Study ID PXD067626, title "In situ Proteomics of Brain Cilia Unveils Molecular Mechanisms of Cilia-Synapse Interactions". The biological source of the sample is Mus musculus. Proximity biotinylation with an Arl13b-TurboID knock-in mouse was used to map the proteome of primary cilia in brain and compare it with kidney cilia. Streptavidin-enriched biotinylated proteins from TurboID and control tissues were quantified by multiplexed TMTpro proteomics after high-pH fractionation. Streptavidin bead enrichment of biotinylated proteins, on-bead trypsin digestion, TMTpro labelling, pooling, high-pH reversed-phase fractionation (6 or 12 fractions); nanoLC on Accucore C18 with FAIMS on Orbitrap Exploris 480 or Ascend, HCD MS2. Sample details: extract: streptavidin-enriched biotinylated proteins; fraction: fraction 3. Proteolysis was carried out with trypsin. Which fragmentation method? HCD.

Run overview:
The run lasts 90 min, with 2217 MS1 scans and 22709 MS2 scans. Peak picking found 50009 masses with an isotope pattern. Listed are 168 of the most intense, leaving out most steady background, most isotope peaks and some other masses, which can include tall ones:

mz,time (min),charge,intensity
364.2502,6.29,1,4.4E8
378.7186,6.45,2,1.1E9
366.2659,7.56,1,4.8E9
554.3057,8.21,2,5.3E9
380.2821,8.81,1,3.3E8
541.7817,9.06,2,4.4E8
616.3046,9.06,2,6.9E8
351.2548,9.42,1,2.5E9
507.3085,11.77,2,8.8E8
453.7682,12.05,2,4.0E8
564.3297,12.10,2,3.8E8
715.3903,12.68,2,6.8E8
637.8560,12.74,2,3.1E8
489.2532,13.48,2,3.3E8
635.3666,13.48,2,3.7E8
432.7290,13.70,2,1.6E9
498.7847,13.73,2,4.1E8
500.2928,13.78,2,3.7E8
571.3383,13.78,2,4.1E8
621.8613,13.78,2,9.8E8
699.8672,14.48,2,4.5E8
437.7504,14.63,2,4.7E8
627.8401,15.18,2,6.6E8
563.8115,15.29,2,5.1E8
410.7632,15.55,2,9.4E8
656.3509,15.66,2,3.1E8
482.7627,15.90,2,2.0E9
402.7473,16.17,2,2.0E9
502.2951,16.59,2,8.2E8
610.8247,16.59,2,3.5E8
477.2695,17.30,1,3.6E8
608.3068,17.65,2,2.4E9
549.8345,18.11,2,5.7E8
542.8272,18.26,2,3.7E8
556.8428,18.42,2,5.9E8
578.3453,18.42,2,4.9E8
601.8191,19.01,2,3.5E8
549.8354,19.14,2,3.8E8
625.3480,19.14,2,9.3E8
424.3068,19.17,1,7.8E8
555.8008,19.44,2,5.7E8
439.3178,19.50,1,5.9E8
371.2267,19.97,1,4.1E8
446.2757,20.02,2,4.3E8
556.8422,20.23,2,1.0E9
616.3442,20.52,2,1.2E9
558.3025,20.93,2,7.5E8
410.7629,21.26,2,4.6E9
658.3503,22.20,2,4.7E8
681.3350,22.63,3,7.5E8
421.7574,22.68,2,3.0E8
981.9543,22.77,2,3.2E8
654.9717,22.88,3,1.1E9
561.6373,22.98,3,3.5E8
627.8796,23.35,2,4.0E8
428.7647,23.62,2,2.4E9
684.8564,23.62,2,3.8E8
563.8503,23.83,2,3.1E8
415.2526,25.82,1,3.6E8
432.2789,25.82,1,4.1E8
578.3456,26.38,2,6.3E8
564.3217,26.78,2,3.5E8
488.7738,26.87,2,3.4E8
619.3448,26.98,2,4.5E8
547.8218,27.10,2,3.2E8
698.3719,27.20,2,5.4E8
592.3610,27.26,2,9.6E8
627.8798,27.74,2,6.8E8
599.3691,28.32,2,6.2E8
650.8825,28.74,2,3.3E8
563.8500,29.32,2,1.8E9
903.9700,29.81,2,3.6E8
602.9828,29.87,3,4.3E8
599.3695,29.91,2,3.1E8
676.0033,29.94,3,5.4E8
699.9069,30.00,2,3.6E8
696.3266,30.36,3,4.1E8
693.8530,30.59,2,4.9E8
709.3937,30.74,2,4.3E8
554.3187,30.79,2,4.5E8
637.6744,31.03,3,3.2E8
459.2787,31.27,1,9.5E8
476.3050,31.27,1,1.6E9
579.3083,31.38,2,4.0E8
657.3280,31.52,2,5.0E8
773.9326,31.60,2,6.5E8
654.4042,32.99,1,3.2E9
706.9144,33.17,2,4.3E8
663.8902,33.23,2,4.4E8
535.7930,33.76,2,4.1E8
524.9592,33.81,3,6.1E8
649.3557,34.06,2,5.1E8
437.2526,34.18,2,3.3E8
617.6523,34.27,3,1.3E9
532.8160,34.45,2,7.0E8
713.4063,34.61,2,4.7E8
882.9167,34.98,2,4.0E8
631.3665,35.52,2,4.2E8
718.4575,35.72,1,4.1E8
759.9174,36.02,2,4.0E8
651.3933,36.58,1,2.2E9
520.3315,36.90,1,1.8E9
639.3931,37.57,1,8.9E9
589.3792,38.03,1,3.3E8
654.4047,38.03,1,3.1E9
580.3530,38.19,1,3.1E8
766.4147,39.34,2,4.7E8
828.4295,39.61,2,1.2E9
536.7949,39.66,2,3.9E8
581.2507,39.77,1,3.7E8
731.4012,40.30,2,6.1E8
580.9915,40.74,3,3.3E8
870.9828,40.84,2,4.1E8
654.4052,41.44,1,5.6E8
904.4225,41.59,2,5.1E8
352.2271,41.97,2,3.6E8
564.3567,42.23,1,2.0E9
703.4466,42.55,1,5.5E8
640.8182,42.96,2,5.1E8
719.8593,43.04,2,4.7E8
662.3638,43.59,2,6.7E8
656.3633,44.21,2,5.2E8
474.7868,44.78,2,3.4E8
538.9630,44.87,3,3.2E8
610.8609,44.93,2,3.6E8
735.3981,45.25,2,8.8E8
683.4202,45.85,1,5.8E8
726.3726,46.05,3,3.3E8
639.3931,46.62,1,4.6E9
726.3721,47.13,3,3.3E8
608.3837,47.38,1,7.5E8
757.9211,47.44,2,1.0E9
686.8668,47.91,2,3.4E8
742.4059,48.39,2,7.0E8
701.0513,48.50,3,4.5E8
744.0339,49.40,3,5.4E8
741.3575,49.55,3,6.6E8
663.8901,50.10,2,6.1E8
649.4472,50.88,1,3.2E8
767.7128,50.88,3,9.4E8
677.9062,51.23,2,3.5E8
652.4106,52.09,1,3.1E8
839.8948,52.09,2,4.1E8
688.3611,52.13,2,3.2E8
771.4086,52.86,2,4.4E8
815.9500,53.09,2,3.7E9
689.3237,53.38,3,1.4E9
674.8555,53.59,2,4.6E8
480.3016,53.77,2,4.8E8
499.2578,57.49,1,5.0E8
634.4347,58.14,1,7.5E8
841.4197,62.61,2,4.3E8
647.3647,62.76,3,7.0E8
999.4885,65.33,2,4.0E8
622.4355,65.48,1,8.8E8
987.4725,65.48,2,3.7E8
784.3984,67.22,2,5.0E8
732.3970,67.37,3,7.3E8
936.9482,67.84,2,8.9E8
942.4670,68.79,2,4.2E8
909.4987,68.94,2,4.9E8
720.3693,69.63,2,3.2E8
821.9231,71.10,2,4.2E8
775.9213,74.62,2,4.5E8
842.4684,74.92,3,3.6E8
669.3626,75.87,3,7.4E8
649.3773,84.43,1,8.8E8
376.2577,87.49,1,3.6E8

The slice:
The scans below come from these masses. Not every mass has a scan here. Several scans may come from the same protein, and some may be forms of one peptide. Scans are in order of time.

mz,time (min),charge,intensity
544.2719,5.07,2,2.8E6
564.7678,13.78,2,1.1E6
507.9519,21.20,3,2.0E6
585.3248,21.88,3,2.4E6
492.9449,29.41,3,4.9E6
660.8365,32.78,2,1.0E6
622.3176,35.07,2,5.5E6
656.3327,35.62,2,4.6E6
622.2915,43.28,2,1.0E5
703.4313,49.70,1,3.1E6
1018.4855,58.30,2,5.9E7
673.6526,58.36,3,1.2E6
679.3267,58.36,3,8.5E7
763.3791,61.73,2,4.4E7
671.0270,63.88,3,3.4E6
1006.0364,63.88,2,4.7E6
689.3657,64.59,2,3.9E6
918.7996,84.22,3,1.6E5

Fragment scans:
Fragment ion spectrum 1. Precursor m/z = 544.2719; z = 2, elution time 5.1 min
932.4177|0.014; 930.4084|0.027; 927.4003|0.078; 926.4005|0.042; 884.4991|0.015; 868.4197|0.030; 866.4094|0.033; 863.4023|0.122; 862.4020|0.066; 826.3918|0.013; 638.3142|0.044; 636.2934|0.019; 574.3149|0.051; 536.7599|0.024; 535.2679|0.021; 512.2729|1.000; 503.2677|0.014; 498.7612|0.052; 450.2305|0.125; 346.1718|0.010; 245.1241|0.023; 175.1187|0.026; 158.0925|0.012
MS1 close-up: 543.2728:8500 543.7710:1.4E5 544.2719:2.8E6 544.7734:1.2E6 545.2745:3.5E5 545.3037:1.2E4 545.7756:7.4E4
Proposed peptides:
1. [TMTpro]-M[Oxidation]ADSTSR | very strong, 99%
Annotation: [(175.1187, "y1"), (450.2305, "y4"), (636.2934, "y6"), (638.3142, "b3"), (826.3918, "b5"), (158.0925, "y1-NH3"), (245.1241, "y2-NH3"), (346.1718, "y3-NH3"), (574.3149, "b3-CH4SO"), (512.2729, "precursor-CH4SO++"), (535.2679, "precursor-H2O++")]

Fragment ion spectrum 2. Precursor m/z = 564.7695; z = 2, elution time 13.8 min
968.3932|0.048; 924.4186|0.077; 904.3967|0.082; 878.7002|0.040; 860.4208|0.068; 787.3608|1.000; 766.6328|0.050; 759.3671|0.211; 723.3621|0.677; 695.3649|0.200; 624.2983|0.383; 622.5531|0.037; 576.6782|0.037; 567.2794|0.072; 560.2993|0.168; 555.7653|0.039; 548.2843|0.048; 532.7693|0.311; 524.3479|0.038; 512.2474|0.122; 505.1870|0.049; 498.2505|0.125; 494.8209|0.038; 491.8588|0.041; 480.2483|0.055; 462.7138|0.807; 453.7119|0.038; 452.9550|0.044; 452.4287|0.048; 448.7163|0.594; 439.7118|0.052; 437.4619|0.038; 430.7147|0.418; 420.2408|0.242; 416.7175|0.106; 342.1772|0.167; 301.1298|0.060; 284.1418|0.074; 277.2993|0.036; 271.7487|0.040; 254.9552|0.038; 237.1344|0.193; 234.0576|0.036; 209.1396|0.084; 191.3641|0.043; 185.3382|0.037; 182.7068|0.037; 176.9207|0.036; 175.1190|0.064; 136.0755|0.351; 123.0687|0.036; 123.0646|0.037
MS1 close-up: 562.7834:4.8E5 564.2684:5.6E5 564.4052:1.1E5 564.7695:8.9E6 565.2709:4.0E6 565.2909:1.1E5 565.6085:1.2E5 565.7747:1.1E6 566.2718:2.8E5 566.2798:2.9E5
Proposed peptides:
1. [TMTpro]-DM[Oxidation]GYHVS | very strong, 98%
Annotation: [(342.1772, "y3"), (420.2408, "b1"), (567.2794, "b2"), (624.2983, "b3"), (787.3608, "b4"), (924.4186, "b5"), (462.7138, "b5++"), (512.2474, "b6++"), (560.2993, "b3-CH4SO"), (723.3621, "b4-CH4SO"), (860.4208, "b5-CH4SO"), (453.7119, "b5-H2O++"), (759.3671, "a4"), (532.7693, "precursor-CH4SO++"), (555.7653, "precursor-H2O++"), (209.1396, "internal-HV-CO"), (237.1344, "internal-HV"), (301.1298, "internal-YH"), (505.1870, "internal-M[Oxidation]GYH"), (136.0755, "Y immonium")]

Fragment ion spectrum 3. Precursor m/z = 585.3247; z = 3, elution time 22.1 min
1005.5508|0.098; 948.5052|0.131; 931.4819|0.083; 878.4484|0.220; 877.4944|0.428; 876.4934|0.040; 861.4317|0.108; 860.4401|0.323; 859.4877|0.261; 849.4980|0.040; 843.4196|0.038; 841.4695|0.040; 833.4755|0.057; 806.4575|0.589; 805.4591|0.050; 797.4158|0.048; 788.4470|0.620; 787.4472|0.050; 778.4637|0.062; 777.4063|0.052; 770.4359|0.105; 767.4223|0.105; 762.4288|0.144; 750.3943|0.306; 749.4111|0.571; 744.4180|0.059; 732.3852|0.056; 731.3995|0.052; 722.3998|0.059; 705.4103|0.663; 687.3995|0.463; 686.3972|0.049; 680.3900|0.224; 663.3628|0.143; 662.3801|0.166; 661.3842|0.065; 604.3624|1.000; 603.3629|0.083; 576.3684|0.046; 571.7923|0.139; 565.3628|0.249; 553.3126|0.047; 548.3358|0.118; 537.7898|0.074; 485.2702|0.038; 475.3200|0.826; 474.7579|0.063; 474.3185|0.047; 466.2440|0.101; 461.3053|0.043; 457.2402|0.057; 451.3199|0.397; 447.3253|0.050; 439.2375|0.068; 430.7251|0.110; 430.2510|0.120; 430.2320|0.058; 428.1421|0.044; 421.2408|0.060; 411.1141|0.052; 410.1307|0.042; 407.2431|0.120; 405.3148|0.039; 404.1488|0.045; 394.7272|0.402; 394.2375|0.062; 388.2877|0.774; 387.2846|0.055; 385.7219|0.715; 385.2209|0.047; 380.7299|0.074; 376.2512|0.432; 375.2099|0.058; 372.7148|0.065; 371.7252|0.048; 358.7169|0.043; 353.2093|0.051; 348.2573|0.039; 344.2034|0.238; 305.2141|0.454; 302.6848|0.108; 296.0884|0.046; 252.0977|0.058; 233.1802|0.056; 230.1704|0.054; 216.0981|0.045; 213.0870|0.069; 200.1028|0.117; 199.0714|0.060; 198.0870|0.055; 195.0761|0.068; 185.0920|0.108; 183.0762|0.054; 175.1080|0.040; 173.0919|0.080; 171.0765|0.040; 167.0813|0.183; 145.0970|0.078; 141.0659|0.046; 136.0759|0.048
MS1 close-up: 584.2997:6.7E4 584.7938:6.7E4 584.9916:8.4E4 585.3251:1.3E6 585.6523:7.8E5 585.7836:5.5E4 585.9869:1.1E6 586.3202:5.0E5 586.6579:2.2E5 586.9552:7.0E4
Proposed peptides:
1. [TMTpro]-AVETTAQS[Dehydrated]DNK[TMTpro] | strong, 90%
Annotation: [(451.3199, "y1"), (565.3628, "y2"), (680.3900, "y3"), (749.4111, "y4"), (375.2099, "y4++"), (439.2375, "y5++"), (948.5052, "y6"), (474.7579, "y6++"), (376.2512, "b1"), (475.3200, "b2"), (604.3624, "b3"), (705.4103, "b4"), (806.4575, "b5"), (877.4944, "b6"), (1005.5508, "b7"), (548.3358, "y2-NH3"), (662.3801, "y3-H2O"), (663.3628, "y3-NH3"), (731.3995, "y4-H2O"), (732.3852, "y4-NH3"), (860.4401, "y5-NH3"), (430.2320, "y5-H2O++"), (430.7251, "y5-NH3++"), (931.4819, "y6-NH3"), (466.2440, "y6-NH3++"), (687.3995, "b4-H2O"), (788.4470, "b5-H2O"), (859.4877, "b6-H2O"), (348.2573, "a1"), (447.3253, "a2"), (576.3684, "a3"), (778.4637, "a5"), (849.4980, "a6"), (145.0970, "internal-TA-CO"), (173.0919, "internal-TA"), (198.0870, "internal-QS[Dehydrated]"), (200.1028, "internal-AQ"), (305.2141, "tag ion")]

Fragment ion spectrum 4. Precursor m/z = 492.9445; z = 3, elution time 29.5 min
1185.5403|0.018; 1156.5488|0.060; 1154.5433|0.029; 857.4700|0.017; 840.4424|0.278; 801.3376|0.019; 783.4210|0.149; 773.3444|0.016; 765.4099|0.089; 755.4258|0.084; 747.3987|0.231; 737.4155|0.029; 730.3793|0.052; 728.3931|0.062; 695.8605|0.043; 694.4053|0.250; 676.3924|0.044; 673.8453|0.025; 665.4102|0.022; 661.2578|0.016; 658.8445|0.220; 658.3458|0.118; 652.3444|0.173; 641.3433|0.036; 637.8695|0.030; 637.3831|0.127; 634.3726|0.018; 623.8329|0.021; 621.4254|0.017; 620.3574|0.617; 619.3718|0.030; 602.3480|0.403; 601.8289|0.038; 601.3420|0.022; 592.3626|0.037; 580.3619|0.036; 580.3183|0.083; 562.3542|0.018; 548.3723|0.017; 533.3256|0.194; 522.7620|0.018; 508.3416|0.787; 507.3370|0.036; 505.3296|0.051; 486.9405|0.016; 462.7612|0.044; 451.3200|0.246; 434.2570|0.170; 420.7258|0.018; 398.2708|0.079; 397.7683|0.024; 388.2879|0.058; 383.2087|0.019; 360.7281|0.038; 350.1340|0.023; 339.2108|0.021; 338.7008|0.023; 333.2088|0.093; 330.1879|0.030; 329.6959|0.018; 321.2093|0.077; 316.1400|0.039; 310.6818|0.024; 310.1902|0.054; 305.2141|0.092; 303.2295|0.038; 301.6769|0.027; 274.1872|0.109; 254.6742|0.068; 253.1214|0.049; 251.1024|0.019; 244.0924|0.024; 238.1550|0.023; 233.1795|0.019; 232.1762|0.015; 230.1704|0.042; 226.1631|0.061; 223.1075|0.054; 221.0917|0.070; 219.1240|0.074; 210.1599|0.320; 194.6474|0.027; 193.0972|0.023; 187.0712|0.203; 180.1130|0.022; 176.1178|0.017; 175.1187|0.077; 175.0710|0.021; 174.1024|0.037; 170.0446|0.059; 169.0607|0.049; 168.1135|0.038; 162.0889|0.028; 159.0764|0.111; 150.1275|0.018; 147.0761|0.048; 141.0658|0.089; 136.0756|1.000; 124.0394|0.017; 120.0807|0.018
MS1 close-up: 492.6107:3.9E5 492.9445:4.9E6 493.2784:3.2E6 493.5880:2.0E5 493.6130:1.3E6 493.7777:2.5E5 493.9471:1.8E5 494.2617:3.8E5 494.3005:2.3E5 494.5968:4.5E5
Proposed peptides:
1. [TMTpro]-EVSYGEGK[TMTpro] | very strong, 99%
Annotation: [(451.3200, "y1"), (226.1631, "y1++"), (508.3416, "y2"), (254.6742, "y2++"), (637.3831, "y3"), (694.4053, "y4"), (857.4700, "y5"), (434.2570, "b1"), (533.3256, "b2"), (620.3574, "b3"), (783.4210, "b4"), (840.4424, "b5"), (619.3718, "y3-H2O"), (310.1902, "y3-H2O++"), (310.6818, "y3-NH3++"), (676.3924, "y4-H2O"), (338.7008, "y4-H2O++"), (420.7258, "y5-NH3++"), (602.3480, "b3-H2O"), (765.4099, "b4-H2O"), (505.3296, "a2"), (592.3626, "a3"), (755.4258, "a4"), (486.9405, "precursor-H2O+++"), (159.0764, "internal-GE-CO"), (169.0607, "internal-GE-H2O"), (187.0712, "internal-GE"), (193.0972, "internal-YG-CO"), (221.0917, "internal-YG"), (223.1075, "internal-SY-CO"), (244.0924, "internal-GEG"), (251.1024, "internal-SY"), (350.1340, "internal-YGE"), (136.0756, "Y immonium"), (305.2141, "tag ion")]

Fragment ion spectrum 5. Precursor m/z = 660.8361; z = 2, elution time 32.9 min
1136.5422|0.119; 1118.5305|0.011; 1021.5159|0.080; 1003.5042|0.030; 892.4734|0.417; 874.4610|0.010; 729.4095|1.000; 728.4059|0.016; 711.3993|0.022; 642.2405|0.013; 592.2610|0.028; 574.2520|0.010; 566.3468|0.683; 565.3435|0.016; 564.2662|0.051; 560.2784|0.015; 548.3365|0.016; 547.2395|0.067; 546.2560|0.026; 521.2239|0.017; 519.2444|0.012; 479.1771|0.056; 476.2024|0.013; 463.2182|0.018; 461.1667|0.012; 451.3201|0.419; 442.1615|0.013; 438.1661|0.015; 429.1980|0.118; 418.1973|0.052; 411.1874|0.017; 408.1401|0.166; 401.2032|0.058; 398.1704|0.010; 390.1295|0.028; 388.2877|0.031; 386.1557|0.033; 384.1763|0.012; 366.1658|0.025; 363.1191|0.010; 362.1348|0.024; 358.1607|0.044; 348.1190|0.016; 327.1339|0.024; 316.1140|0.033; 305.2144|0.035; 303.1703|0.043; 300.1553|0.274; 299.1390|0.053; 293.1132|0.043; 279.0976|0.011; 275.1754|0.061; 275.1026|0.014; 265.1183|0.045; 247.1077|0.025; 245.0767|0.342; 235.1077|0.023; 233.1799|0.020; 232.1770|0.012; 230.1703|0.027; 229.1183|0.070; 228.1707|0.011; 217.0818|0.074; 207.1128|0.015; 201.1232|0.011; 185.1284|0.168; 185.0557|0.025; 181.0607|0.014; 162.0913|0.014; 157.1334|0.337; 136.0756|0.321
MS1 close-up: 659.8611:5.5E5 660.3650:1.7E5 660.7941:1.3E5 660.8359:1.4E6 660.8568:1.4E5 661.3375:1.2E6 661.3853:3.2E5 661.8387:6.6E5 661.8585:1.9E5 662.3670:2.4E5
Proposed peptides:
1. ALDEYYDK[TMTpro] | very strong, 99%
Annotation: [(451.3201, "y1"), (566.3468, "y2"), (729.4095, "y3"), (892.4734, "y4"), (1021.5159, "y5"), (1136.5422, "y6"), (185.1284, "b2"), (300.1553, "b3"), (429.1980, "b4"), (592.2610, "b5"), (548.3365, "y2-H2O"), (711.3993, "y3-H2O"), (874.4610, "y4-H2O"), (1003.5042, "y5-H2O"), (1118.5305, "y6-H2O"), (411.1874, "b4-H2O"), (574.2520, "b5-H2O"), (157.1334, "a2"), (401.2032, "a4"), (564.2662, "a5"), (201.1232, "internal-LD-CO"), (217.0818, "internal-DE-CO"), (229.1183, "internal-LD"), (245.0767, "internal-DE"), (265.1183, "internal-EY-CO"), (275.1026, "internal-EY-H2O"), (279.0976, "internal-YD"), (293.1132, "internal-EY"), (299.1390, "internal-YY-CO"), (327.1339, "internal-YY"), (358.1607, "internal-LDE"), (390.1295, "internal-DEY-H2O"), (408.1401, "internal-DEY"), (442.1615, "internal-YYD"), (521.2239, "internal-LDEY"), (136.0756, "Y immonium"), (305.2144, "tag ion")]

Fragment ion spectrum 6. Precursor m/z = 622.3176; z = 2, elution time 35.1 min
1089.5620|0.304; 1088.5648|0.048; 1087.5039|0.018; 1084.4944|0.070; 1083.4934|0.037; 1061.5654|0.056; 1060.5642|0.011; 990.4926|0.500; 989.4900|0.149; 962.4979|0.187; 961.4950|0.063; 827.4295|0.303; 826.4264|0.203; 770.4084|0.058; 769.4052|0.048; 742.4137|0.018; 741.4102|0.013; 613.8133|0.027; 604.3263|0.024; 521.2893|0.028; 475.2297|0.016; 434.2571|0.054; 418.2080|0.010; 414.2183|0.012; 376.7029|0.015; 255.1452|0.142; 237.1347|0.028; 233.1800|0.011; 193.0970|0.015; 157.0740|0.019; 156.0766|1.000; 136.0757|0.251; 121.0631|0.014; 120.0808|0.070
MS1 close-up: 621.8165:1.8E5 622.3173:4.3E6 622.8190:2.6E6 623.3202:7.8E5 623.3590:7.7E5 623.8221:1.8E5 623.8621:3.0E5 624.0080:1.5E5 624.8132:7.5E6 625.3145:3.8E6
Proposed peptides:
1. [TMTpro]-ESTFGYVH | very strong, 99%
Annotation: [(156.0766, "y1"), (255.1452, "y2"), (418.2080, "y3"), (475.2297, "y4"), (434.2571, "b1"), (521.2893, "b2"), (769.4052, "b4"), (826.4264, "b5"), (989.4900, "b6"), (1088.5648, "b7"), (237.1347, "y2-H2O"), (604.3263, "b3-H2O"), (741.4102, "a4"), (961.4950, "a6"), (1060.5642, "a7"), (120.0808, "F immonium"), (136.0757, "Y immonium")]

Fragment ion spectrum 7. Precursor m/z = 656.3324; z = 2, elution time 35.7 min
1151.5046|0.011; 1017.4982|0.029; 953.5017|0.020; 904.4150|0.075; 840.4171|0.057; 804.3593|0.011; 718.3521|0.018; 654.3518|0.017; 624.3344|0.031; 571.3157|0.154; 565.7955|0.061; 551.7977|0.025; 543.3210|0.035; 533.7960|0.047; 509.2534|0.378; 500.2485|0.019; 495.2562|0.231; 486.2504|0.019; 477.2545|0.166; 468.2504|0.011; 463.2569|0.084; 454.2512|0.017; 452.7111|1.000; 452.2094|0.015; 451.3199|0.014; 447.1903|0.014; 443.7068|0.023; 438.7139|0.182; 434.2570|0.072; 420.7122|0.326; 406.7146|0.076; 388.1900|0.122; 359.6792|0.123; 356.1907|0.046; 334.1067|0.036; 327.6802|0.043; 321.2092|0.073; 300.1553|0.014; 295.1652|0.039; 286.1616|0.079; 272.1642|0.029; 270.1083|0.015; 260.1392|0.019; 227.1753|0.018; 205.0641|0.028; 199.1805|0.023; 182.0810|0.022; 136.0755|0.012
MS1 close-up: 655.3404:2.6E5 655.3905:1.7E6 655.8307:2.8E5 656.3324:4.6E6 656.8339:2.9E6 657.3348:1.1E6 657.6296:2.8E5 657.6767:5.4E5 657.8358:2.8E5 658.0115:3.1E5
Proposed peptides:
1. [TMTpro]-EHM[Oxidation]GEILY | very strong, 99%
Annotation: [(182.0810, "y1"), (295.1652, "y2"), (434.2570, "b1"), (571.3157, "b2"), (718.3521, "b3"), (388.1900, "b4++"), (904.4150, "b5"), (452.7111, "b5++"), (1017.4982, "b6"), (509.2534, "b6++"), (565.7955, "b7++"), (654.3518, "b3-CH4SO"), (840.4171, "b5-CH4SO"), (443.7068, "b5-H2O++"), (953.5017, "b6-CH4SO"), (500.2485, "b6-H2O++"), (543.3210, "a2"), (624.3344, "precursor-CH4SO++"), (199.1805, "internal-IL-CO"), (205.0641, "internal-M[Oxidation]G"), (227.1753, "internal-IL"), (300.1553, "internal-GEI"), (334.1067, "internal-M[Oxidation]GE"), (447.1903, "internal-M[Oxidation]GEI"), (136.0755, "Y immonium")]

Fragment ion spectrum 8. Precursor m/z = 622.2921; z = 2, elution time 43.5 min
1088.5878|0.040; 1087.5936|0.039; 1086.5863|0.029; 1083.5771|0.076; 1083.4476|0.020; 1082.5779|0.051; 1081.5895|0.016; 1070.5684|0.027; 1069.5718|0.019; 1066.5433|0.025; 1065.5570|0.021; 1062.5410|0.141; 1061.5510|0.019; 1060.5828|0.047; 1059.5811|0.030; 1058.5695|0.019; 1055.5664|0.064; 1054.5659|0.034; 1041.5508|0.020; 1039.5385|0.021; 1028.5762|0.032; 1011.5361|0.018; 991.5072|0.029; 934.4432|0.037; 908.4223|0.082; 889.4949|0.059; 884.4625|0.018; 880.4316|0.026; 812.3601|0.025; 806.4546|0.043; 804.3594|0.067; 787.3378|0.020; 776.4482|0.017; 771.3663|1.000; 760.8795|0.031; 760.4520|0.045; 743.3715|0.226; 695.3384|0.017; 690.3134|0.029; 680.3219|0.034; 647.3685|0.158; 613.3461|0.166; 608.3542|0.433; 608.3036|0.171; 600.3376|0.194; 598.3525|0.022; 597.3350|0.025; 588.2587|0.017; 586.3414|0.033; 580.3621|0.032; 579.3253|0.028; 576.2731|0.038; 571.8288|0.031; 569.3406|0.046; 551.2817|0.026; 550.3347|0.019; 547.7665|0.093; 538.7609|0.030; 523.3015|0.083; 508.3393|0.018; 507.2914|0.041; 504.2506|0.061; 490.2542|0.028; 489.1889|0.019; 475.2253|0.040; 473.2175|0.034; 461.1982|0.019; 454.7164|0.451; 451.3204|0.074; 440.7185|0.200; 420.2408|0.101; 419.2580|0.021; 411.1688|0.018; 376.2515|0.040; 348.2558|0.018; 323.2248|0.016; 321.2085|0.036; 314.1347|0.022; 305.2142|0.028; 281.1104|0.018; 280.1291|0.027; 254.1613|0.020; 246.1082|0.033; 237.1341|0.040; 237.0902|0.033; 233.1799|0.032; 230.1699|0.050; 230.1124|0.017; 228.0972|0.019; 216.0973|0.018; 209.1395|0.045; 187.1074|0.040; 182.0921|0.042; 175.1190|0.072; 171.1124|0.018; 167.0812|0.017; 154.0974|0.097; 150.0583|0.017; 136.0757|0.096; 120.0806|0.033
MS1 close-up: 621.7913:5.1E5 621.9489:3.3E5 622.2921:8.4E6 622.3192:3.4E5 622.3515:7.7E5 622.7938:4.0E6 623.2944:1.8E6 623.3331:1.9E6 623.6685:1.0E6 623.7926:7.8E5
Proposed peptides:
1. [TMTpro]-DMGYHVSM | very strong, 98%
Annotation: [(150.0583, "y1"), (237.0902, "y2"), (473.2175, "y4"), (420.2408, "b1"), (551.2817, "b2"), (608.3036, "b3"), (771.3663, "b4"), (908.4223, "b5"), (454.7164, "b5++"), (504.2506, "b6++"), (547.7665, "b7++"), (538.7609, "b7-H2O++"), (743.3715, "a4"), (880.4316, "a5"), (489.1889, "internal-MGYH"), (136.0757, "Y immonium"), (305.2142, "tag ion")]

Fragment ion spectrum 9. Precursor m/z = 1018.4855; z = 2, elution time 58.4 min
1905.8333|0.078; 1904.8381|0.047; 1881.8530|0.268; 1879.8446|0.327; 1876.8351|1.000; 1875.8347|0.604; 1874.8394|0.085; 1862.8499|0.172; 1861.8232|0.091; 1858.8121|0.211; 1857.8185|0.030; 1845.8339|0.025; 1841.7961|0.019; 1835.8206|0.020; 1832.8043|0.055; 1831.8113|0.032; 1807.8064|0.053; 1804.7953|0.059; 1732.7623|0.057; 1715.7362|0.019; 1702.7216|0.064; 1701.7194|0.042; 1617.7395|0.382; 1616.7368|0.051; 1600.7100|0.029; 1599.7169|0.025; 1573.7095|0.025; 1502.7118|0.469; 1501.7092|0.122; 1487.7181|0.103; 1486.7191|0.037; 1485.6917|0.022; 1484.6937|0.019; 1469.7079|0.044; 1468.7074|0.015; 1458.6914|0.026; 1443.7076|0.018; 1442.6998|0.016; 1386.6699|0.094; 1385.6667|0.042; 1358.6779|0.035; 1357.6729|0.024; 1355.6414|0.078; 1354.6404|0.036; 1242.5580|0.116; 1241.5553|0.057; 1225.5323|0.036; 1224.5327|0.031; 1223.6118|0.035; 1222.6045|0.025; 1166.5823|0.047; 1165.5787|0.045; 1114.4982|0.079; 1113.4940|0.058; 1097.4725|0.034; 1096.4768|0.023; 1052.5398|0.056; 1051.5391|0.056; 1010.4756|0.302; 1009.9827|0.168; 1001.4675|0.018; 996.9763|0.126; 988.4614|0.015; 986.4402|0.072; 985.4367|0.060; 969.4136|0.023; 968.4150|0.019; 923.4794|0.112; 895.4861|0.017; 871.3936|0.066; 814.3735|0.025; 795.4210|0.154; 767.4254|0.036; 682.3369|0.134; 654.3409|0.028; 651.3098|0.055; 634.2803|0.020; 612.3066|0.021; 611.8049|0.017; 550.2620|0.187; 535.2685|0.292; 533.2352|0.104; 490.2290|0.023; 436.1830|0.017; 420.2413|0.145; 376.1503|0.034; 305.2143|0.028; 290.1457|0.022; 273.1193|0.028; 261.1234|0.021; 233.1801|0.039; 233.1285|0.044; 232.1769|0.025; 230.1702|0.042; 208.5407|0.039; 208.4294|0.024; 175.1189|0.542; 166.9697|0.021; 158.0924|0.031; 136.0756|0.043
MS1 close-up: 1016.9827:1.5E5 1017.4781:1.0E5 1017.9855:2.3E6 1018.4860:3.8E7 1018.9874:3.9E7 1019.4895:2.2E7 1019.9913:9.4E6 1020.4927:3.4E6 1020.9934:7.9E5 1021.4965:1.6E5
Proposed peptides:
1. [TMTpro]-DDFLQQNGYTPYDR | very strong, 99%
Annotation: [(175.1189, "y1"), (290.1457, "y2"), (550.2620, "y4"), (651.3098, "y5"), (814.3735, "y6"), (871.3936, "y7"), (985.4367, "y8"), (1113.4940, "y9"), (1241.5553, "y10"), (1354.6404, "y11"), (1501.7092, "y12"), (1616.7368, "y13"), (420.2413, "b1"), (535.2685, "b2"), (682.3369, "b3"), (795.4210, "b4"), (923.4794, "b5"), (1051.5391, "b6"), (1165.5787, "b7"), (1222.6045, "b8"), (1385.6667, "b9"), (1486.7191, "b10"), (158.0924, "y1-NH3"), (273.1193, "y2-NH3"), (436.1830, "y3-NH3"), (533.2352, "y4-NH3"), (634.2803, "y5-NH3"), (968.4150, "y8-NH3"), (1096.4768, "y9-NH3"), (1224.5327, "y10-NH3"), (1484.6937, "y12-NH3"), (1599.7169, "y13-NH3"), (1468.7074, "b10-H2O"), (654.3409, "a3"), (767.4254, "a4"), (895.4861, "a5"), (1357.6729, "a9"), (1009.9827, "precursor-NH3++"), (376.1503, "internal-PYD"), (136.0756, "Y immonium"), (305.2143, "tag ion"), (969.4136, "y8-NH3 iso1"), (986.4402, "y8 iso1"), (1010.4756, "precursor-NH3++ iso1"), (1052.5398, "b6 iso1"), (1114.4982, "y9 iso1"), (1166.5823, "b7 iso1"), (1223.6118, "b8 iso1"), (1225.5323, "y10-NH3 iso1"), (1358.6779, "a9 iso1"), (1485.6917, "y12-NH3 iso1"), (1600.7100, "y13-NH3 iso1")]

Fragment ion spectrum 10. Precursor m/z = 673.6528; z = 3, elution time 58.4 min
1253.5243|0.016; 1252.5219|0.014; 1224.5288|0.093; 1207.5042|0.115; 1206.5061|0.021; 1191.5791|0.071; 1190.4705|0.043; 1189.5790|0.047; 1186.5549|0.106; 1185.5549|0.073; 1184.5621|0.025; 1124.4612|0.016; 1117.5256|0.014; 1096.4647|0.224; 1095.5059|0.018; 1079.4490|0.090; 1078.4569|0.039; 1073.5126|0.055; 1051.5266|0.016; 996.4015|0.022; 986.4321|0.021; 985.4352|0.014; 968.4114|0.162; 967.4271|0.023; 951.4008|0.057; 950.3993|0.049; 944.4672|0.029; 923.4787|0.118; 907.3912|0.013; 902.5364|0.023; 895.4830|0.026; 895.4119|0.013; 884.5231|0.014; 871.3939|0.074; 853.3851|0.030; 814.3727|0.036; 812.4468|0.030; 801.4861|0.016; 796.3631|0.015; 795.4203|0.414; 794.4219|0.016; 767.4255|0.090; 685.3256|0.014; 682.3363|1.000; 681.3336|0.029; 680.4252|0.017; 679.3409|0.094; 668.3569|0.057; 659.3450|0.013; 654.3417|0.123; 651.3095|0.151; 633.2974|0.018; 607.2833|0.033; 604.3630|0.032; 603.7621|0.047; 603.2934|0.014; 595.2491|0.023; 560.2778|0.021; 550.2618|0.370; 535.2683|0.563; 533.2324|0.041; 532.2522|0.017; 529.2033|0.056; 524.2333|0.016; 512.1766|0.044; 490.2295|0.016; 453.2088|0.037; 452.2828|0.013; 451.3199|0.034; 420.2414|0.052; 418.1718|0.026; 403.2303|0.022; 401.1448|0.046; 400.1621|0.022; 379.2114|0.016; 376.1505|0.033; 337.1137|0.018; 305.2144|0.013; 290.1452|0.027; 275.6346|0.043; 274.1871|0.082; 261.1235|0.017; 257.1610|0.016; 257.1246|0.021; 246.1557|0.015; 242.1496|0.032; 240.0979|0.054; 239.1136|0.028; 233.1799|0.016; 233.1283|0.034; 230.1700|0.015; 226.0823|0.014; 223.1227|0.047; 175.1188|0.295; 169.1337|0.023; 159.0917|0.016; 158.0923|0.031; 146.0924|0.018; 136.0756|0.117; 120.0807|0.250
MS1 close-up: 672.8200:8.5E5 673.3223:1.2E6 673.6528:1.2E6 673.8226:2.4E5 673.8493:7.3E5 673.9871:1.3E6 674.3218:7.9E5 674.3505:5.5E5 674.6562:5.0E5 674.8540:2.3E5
Proposed peptides:
1. [TMTpro]-DDFLQQN[Ammonia-loss]GYTPYDR | weak, 45%
2. [TMTpro]-DDFLQQ[Ammonia-loss]NGYTPYDR | very weak, 30%
Annotation (first sequence): [(175.1188, "y1"), (290.1452, "y2"), (453.2088, "y3"), (550.2618, "y4"), (275.6346, "y4++"), (651.3095, "y5"), (814.3727, "y6"), (871.3939, "y7"), (968.4114, "y8"), (1096.4647, "y9"), (1224.5288, "y10"), (420.2414, "b1"), (535.2683, "b2"), (682.3363, "b3"), (795.4203, "b4"), (923.4787, "b5"), (158.0923, "y1-NH3"), (532.2522, "y4-H2O"), (533.2324, "y4-NH3"), (633.2974, "y5-H2O"), (796.3631, "y6-H2O"), (853.3851, "y7-H2O"), (950.3993, "y8-H2O"), (1078.4569, "y9-H2O"), (1079.4490, "y9-NH3"), (1206.5061, "y10-H2O"), (1207.5042, "y10-NH3"), (603.7621, "y10-H2O++"), (654.3417, "a3"), (767.4255, "a4"), (895.4830, "a5"), (226.0823, "internal-QN[Ammonia-loss]"), (233.1283, "internal-PY-CO"), (242.1496, "internal-LQ"), (257.1246, "internal-QQ"), (261.1235, "internal-PY"), (376.1505, "internal-PYD"), (120.0807, "F immonium"), (136.0756, "Y immonium"), (305.2144, "tag ion"), (951.4008, "y8-H2O iso1")]

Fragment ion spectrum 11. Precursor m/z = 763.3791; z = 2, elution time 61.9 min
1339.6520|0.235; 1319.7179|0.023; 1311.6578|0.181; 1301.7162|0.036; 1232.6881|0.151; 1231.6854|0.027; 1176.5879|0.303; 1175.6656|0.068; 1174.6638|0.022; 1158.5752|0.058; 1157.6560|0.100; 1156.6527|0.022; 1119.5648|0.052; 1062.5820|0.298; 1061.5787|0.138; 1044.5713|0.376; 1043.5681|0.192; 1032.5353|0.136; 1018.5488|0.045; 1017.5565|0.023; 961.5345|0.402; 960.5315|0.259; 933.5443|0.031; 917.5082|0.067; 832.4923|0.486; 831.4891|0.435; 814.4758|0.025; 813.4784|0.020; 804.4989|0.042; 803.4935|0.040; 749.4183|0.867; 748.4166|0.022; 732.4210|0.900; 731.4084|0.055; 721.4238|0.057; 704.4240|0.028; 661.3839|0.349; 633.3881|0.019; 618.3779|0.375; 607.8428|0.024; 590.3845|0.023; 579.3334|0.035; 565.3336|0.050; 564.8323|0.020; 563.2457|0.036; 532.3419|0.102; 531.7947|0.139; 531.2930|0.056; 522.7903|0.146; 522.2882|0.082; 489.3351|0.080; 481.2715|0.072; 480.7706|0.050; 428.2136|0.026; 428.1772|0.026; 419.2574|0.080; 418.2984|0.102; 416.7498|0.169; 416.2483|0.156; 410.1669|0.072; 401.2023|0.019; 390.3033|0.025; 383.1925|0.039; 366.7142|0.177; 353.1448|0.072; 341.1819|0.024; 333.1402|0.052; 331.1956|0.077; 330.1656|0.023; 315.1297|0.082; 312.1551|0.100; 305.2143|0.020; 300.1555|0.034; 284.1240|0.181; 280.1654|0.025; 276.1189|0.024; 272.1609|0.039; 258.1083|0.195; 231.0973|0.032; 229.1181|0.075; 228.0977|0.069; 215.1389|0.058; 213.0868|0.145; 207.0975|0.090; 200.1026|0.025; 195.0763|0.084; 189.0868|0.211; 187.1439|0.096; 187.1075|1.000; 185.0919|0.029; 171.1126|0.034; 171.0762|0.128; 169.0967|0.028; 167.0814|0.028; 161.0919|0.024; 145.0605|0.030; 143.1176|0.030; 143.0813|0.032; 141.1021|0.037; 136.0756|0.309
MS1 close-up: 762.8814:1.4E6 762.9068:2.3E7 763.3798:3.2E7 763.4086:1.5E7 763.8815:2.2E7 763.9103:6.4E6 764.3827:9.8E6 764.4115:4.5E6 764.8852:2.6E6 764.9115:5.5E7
Proposed peptides:
1. [TMTpro]-LAEMPADSGYPA | very strong, 99%
Annotation: [(187.1075, "y2"), (418.2984, "b1"), (489.3351, "b2"), (618.3779, "b3"), (749.4183, "b4"), (917.5082, "b6"), (1032.5353, "b7"), (1119.5648, "b8"), (1176.5879, "b9"), (1339.6520, "b10"), (169.0967, "y2-H2O"), (731.4084, "b4-H2O"), (1158.5752, "b9-H2O"), (390.3033, "a1"), (590.3845, "a3"), (721.4238, "a4"), (1311.6578, "a10"), (284.1240, "internal-PAD"), (428.1772, "internal-PADSG"), (136.0756, "Y immonium"), (305.2143, "tag ion")]

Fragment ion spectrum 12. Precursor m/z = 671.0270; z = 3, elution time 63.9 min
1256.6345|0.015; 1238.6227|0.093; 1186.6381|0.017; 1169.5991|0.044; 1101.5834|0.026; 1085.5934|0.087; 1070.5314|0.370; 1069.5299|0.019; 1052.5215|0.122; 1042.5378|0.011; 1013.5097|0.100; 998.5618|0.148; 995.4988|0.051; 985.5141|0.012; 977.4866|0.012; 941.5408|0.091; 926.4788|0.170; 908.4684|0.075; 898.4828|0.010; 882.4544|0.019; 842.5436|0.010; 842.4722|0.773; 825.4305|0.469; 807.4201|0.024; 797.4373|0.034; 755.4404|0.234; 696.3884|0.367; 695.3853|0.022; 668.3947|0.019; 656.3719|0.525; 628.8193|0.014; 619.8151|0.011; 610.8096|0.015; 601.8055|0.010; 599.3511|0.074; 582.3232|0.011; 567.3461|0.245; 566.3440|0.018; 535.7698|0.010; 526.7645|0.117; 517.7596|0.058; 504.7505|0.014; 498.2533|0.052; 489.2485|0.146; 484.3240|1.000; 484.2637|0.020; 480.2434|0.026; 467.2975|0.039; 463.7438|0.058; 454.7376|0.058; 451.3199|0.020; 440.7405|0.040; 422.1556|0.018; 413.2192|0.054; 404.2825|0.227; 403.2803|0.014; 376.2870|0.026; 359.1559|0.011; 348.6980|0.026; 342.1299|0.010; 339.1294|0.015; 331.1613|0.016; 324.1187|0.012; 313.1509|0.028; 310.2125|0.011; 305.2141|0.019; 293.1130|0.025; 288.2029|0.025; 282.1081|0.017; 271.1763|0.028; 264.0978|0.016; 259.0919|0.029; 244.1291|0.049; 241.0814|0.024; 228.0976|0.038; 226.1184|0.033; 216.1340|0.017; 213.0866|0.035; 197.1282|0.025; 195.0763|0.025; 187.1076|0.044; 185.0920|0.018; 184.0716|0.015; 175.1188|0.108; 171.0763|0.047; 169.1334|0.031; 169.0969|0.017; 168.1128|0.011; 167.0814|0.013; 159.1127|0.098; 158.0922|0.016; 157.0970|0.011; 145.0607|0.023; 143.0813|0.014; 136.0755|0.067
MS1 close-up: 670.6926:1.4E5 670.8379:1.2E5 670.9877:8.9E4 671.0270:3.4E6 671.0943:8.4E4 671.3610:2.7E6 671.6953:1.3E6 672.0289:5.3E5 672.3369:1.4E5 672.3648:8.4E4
Proposed peptides:
1. [TMTpro]-VYEETSGVSVGDPVLR | very strong, 99%
Annotation: [(175.1188, "y1"), (288.2029, "y2"), (484.3240, "y4"), (599.3511, "y5"), (656.3719, "y6"), (755.4404, "y7"), (842.4722, "y8"), (941.5408, "y9"), (998.5618, "y10"), (1085.5934, "y11"), (1186.6381, "y12"), (404.2825, "b1"), (567.3461, "b2"), (696.3884, "b3"), (825.4305, "b4"), (926.4788, "b5"), (1013.5097, "b6"), (1070.5314, "b7"), (1169.5991, "b8"), (1256.6345, "b9"), (158.0922, "y1-NH3"), (271.1763, "y2-NH3"), (467.2975, "y4-NH3"), (582.3232, "y5-NH3"), (807.4201, "b4-H2O"), (908.4684, "b5-H2O"), (995.4988, "b6-H2O"), (1052.5215, "b7-H2O"), (1238.6227, "b9-H2O"), (376.2870, "a1"), (668.3947, "a3"), (797.4373, "a4"), (898.4828, "a5"), (985.5141, "a6"), (1042.5378, "a7"), (145.0607, "internal-SG"), (157.0970, "internal-GV"), (159.1127, "internal-VS-CO"), (169.0969, "internal-VS-H2O"), (169.1334, "internal-PV-CO"), (185.0920, "internal-DP-CO"), (187.1076, "internal-VS"), (197.1282, "internal-PV"), (213.0866, "internal-DP"), (226.1184, "internal-SGV-H2O"), (241.0814, "internal-EE-H2O"), (244.1291, "internal-SGV"), (259.0919, "internal-EE"), (293.1130, "internal-YE"), (310.2125, "internal-PVL"), (331.1613, "internal-SGVS"), (359.1559, "internal-SVGD"), (422.1556, "internal-YEE"), (136.0755, "Y immonium"), (305.2141, "tag ion")]

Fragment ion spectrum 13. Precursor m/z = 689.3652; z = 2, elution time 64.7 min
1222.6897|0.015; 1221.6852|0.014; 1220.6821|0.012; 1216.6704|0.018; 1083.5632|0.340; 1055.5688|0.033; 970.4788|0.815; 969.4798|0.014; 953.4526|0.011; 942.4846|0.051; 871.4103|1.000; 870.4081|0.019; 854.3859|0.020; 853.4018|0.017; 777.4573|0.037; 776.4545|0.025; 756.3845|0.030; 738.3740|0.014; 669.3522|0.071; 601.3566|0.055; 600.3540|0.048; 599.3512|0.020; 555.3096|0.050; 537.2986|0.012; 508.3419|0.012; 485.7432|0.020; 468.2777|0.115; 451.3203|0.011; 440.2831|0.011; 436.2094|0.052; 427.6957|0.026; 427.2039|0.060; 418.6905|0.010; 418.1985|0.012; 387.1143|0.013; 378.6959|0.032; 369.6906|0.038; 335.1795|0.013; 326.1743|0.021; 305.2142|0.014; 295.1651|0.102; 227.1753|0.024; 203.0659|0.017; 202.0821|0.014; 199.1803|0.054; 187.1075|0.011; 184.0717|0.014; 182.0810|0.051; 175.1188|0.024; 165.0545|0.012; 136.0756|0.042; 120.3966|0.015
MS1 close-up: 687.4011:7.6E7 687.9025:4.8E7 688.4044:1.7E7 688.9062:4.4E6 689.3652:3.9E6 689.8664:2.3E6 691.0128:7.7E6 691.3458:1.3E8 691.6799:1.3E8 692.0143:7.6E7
Proposed peptides:
1. [TMTpro]-YSNSDVIIY | very strong, 99%
Annotation: [(182.0810, "y1"), (295.1651, "y2"), (468.2777, "b1"), (555.3096, "b2"), (669.3522, "b3"), (756.3845, "b4"), (871.4103, "b5"), (970.4788, "b6"), (1083.5632, "b7"), (537.2986, "b2-H2O"), (738.3740, "b4-H2O"), (853.4018, "b5-H2O"), (854.3859, "b5-NH3"), (953.4526, "b6-NH3"), (440.2831, "a1"), (942.4846, "a6"), (1055.5688, "a7"), (184.0717, "internal-SN-H2O"), (199.1803, "internal-II-CO"), (202.0821, "internal-SN"), (203.0659, "internal-SD"), (227.1753, "internal-II"), (136.0756, "Y immonium"), (305.2142, "tag ion")]

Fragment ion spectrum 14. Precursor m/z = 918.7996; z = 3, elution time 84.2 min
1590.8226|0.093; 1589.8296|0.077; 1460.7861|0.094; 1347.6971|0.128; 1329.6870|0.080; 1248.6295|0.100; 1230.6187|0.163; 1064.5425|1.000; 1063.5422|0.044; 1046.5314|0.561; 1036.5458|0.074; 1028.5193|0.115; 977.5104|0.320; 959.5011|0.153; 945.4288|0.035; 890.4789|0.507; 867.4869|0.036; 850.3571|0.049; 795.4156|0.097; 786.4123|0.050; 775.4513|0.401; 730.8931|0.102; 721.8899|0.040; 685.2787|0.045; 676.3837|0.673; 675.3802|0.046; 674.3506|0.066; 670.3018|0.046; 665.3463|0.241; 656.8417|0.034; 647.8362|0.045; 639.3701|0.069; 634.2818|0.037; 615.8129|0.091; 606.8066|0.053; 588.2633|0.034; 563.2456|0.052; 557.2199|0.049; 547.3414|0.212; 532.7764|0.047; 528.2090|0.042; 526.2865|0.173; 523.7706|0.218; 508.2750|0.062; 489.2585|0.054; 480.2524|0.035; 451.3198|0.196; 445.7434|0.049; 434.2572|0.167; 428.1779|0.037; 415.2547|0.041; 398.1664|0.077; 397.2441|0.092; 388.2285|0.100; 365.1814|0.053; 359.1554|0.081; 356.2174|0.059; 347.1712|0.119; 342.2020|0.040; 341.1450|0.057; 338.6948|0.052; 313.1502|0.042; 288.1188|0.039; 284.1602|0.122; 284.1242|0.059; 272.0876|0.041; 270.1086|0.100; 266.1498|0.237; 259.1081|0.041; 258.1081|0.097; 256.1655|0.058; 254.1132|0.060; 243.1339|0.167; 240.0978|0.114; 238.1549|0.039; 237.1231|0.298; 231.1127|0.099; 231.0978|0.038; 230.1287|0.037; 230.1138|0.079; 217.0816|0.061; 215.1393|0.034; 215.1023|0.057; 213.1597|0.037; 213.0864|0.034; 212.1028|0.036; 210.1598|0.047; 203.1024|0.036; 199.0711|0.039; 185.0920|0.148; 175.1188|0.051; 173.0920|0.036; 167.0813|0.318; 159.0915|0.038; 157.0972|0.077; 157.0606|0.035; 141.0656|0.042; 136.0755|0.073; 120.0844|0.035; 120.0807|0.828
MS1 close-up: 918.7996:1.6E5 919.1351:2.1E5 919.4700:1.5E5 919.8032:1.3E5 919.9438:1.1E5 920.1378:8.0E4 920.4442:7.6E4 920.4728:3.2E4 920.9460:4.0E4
Proposed peptides:
1. [TMTpro]-EIEVDSSPSVLEILDTAGTEQFA | very strong, 99%
Annotation: [(237.1231, "y2"), (365.1814, "y3"), (434.2572, "b1"), (547.3414, "b2"), (676.3837, "b3"), (775.4513, "b4"), (890.4789, "b5"), (977.5104, "b6"), (1064.5425, "b7"), (1248.6295, "b9"), (1347.6971, "b10"), (1460.7861, "b11"), (1589.8296, "b12"), (347.1712, "y3-H2O"), (634.2818, "y6-H2O"), (959.5011, "b6-H2O"), (1046.5314, "b7-H2O"), (1230.6187, "b9-H2O"), (1329.6870, "b10-H2O"), (1036.5458, "a7"), (157.0972, "internal-SP-CO"), (167.0813, "internal-SP-H2O"), (173.0920, "internal-TA"), (185.0920, "internal-SP"), (199.0711, "internal-DT-H2O"), (203.1024, "internal-TE-CO"), (212.1028, "internal-TAG-H2O"), (213.0864, "internal-TE-H2O"), (213.1597, "internal-VL"), (215.1023, "internal-VD"), (215.1393, "internal-IE-CO"), (217.0816, "internal-DT"), (230.1138, "internal-TAG"), (231.0978, "internal-TE"), (240.0978, "internal-EQ-H2O"), (243.1339, "internal-IE"), (258.1081, "internal-EQ"), (266.1498, "internal-PSV-H2O"), (270.1086, "internal-DTA-H2O"), (284.1602, "internal-PSV"), (288.1188, "internal-DTA"), (341.1450, "internal-TEQ-H2O"), (342.2020, "internal-IEV"), (356.2174, "internal-LEI"), (359.1554, "internal-TEQ"), (397.2441, "internal-PSVL"), (526.2865, "internal-PSVLE"), (639.3701, "internal-PSVLEI"), (120.0807, "F immonium"), (1590.8226, "b12 iso1")]

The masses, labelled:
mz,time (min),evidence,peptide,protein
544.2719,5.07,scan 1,[TMTpro]-M[Oxidation]ADSTSR,Atp6v1a
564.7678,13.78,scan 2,[TMTpro]-DM[Oxidation]GYHVS,Atp6v1a
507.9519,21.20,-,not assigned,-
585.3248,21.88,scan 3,[TMTpro]-AVETTAQS[Dehydrated]DNK[TMTpro],Atp6v1a
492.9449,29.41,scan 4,[TMTpro]-EVSYGEGK[TMTpro],Rap2b
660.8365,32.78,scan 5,ALDEYYDK[TMTpro],Atp6v1a
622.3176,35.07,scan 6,[TMTpro]-ESTFGYVH,Atp6v1a
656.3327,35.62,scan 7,[TMTpro]-EHM[Oxidation]GEILY,Atp6v1a
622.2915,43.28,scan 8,[TMTpro]-DMGYHVSM,Atp6v1a
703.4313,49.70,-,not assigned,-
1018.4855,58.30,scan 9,[TMTpro]-DDFLQQNGYTPYDR,Atp6v1a
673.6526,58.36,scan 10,[TMTpro]-DDFLQQN[Ammonia-loss]GYTPYDR (only a guess),"Atp6v1a, if the peptide is right"
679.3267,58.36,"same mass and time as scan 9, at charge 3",[TMTpro]-DDFLQQNGYTPYDR,Atp6v1a
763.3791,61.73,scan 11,[TMTpro]-LAEMPADSGYPA,Atp6v1a
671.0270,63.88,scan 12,[TMTpro]-VYEETSGVSVGDPVLR,Atp6v1a
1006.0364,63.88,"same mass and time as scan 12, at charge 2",[TMTpro]-VYEETSGVSVGDPVLR,Atp6v1a
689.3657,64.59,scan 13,[TMTpro]-YSNSDVIIY,Atp6v1a
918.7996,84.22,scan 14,[TMTpro]-EIEVDSSPSVLEILDTAGTEQFA,Rap2b (or a close relative)

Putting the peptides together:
- Scans 1, 2, 3, 5, 6, 7, 8, 9, 11, 12 and 13: 11 peptides of V-type proton ATPase catalytic subunit A (Atp6v1a, P50516). These scans cover residues 15-22, 66-81, 266-274, 339-353, 365-376, 460-467, 517-530, 554-564 and 572-579 of its 617 residues. Scan 10 may belong here too.
- Scans 4 and 14: 2 peptides of Ras-related protein Rap-2b (Rap2b, P61226). These scans cover residues 43-65 and 125-132 of its 183 residues. 1 of the peptides could also come from a close relative.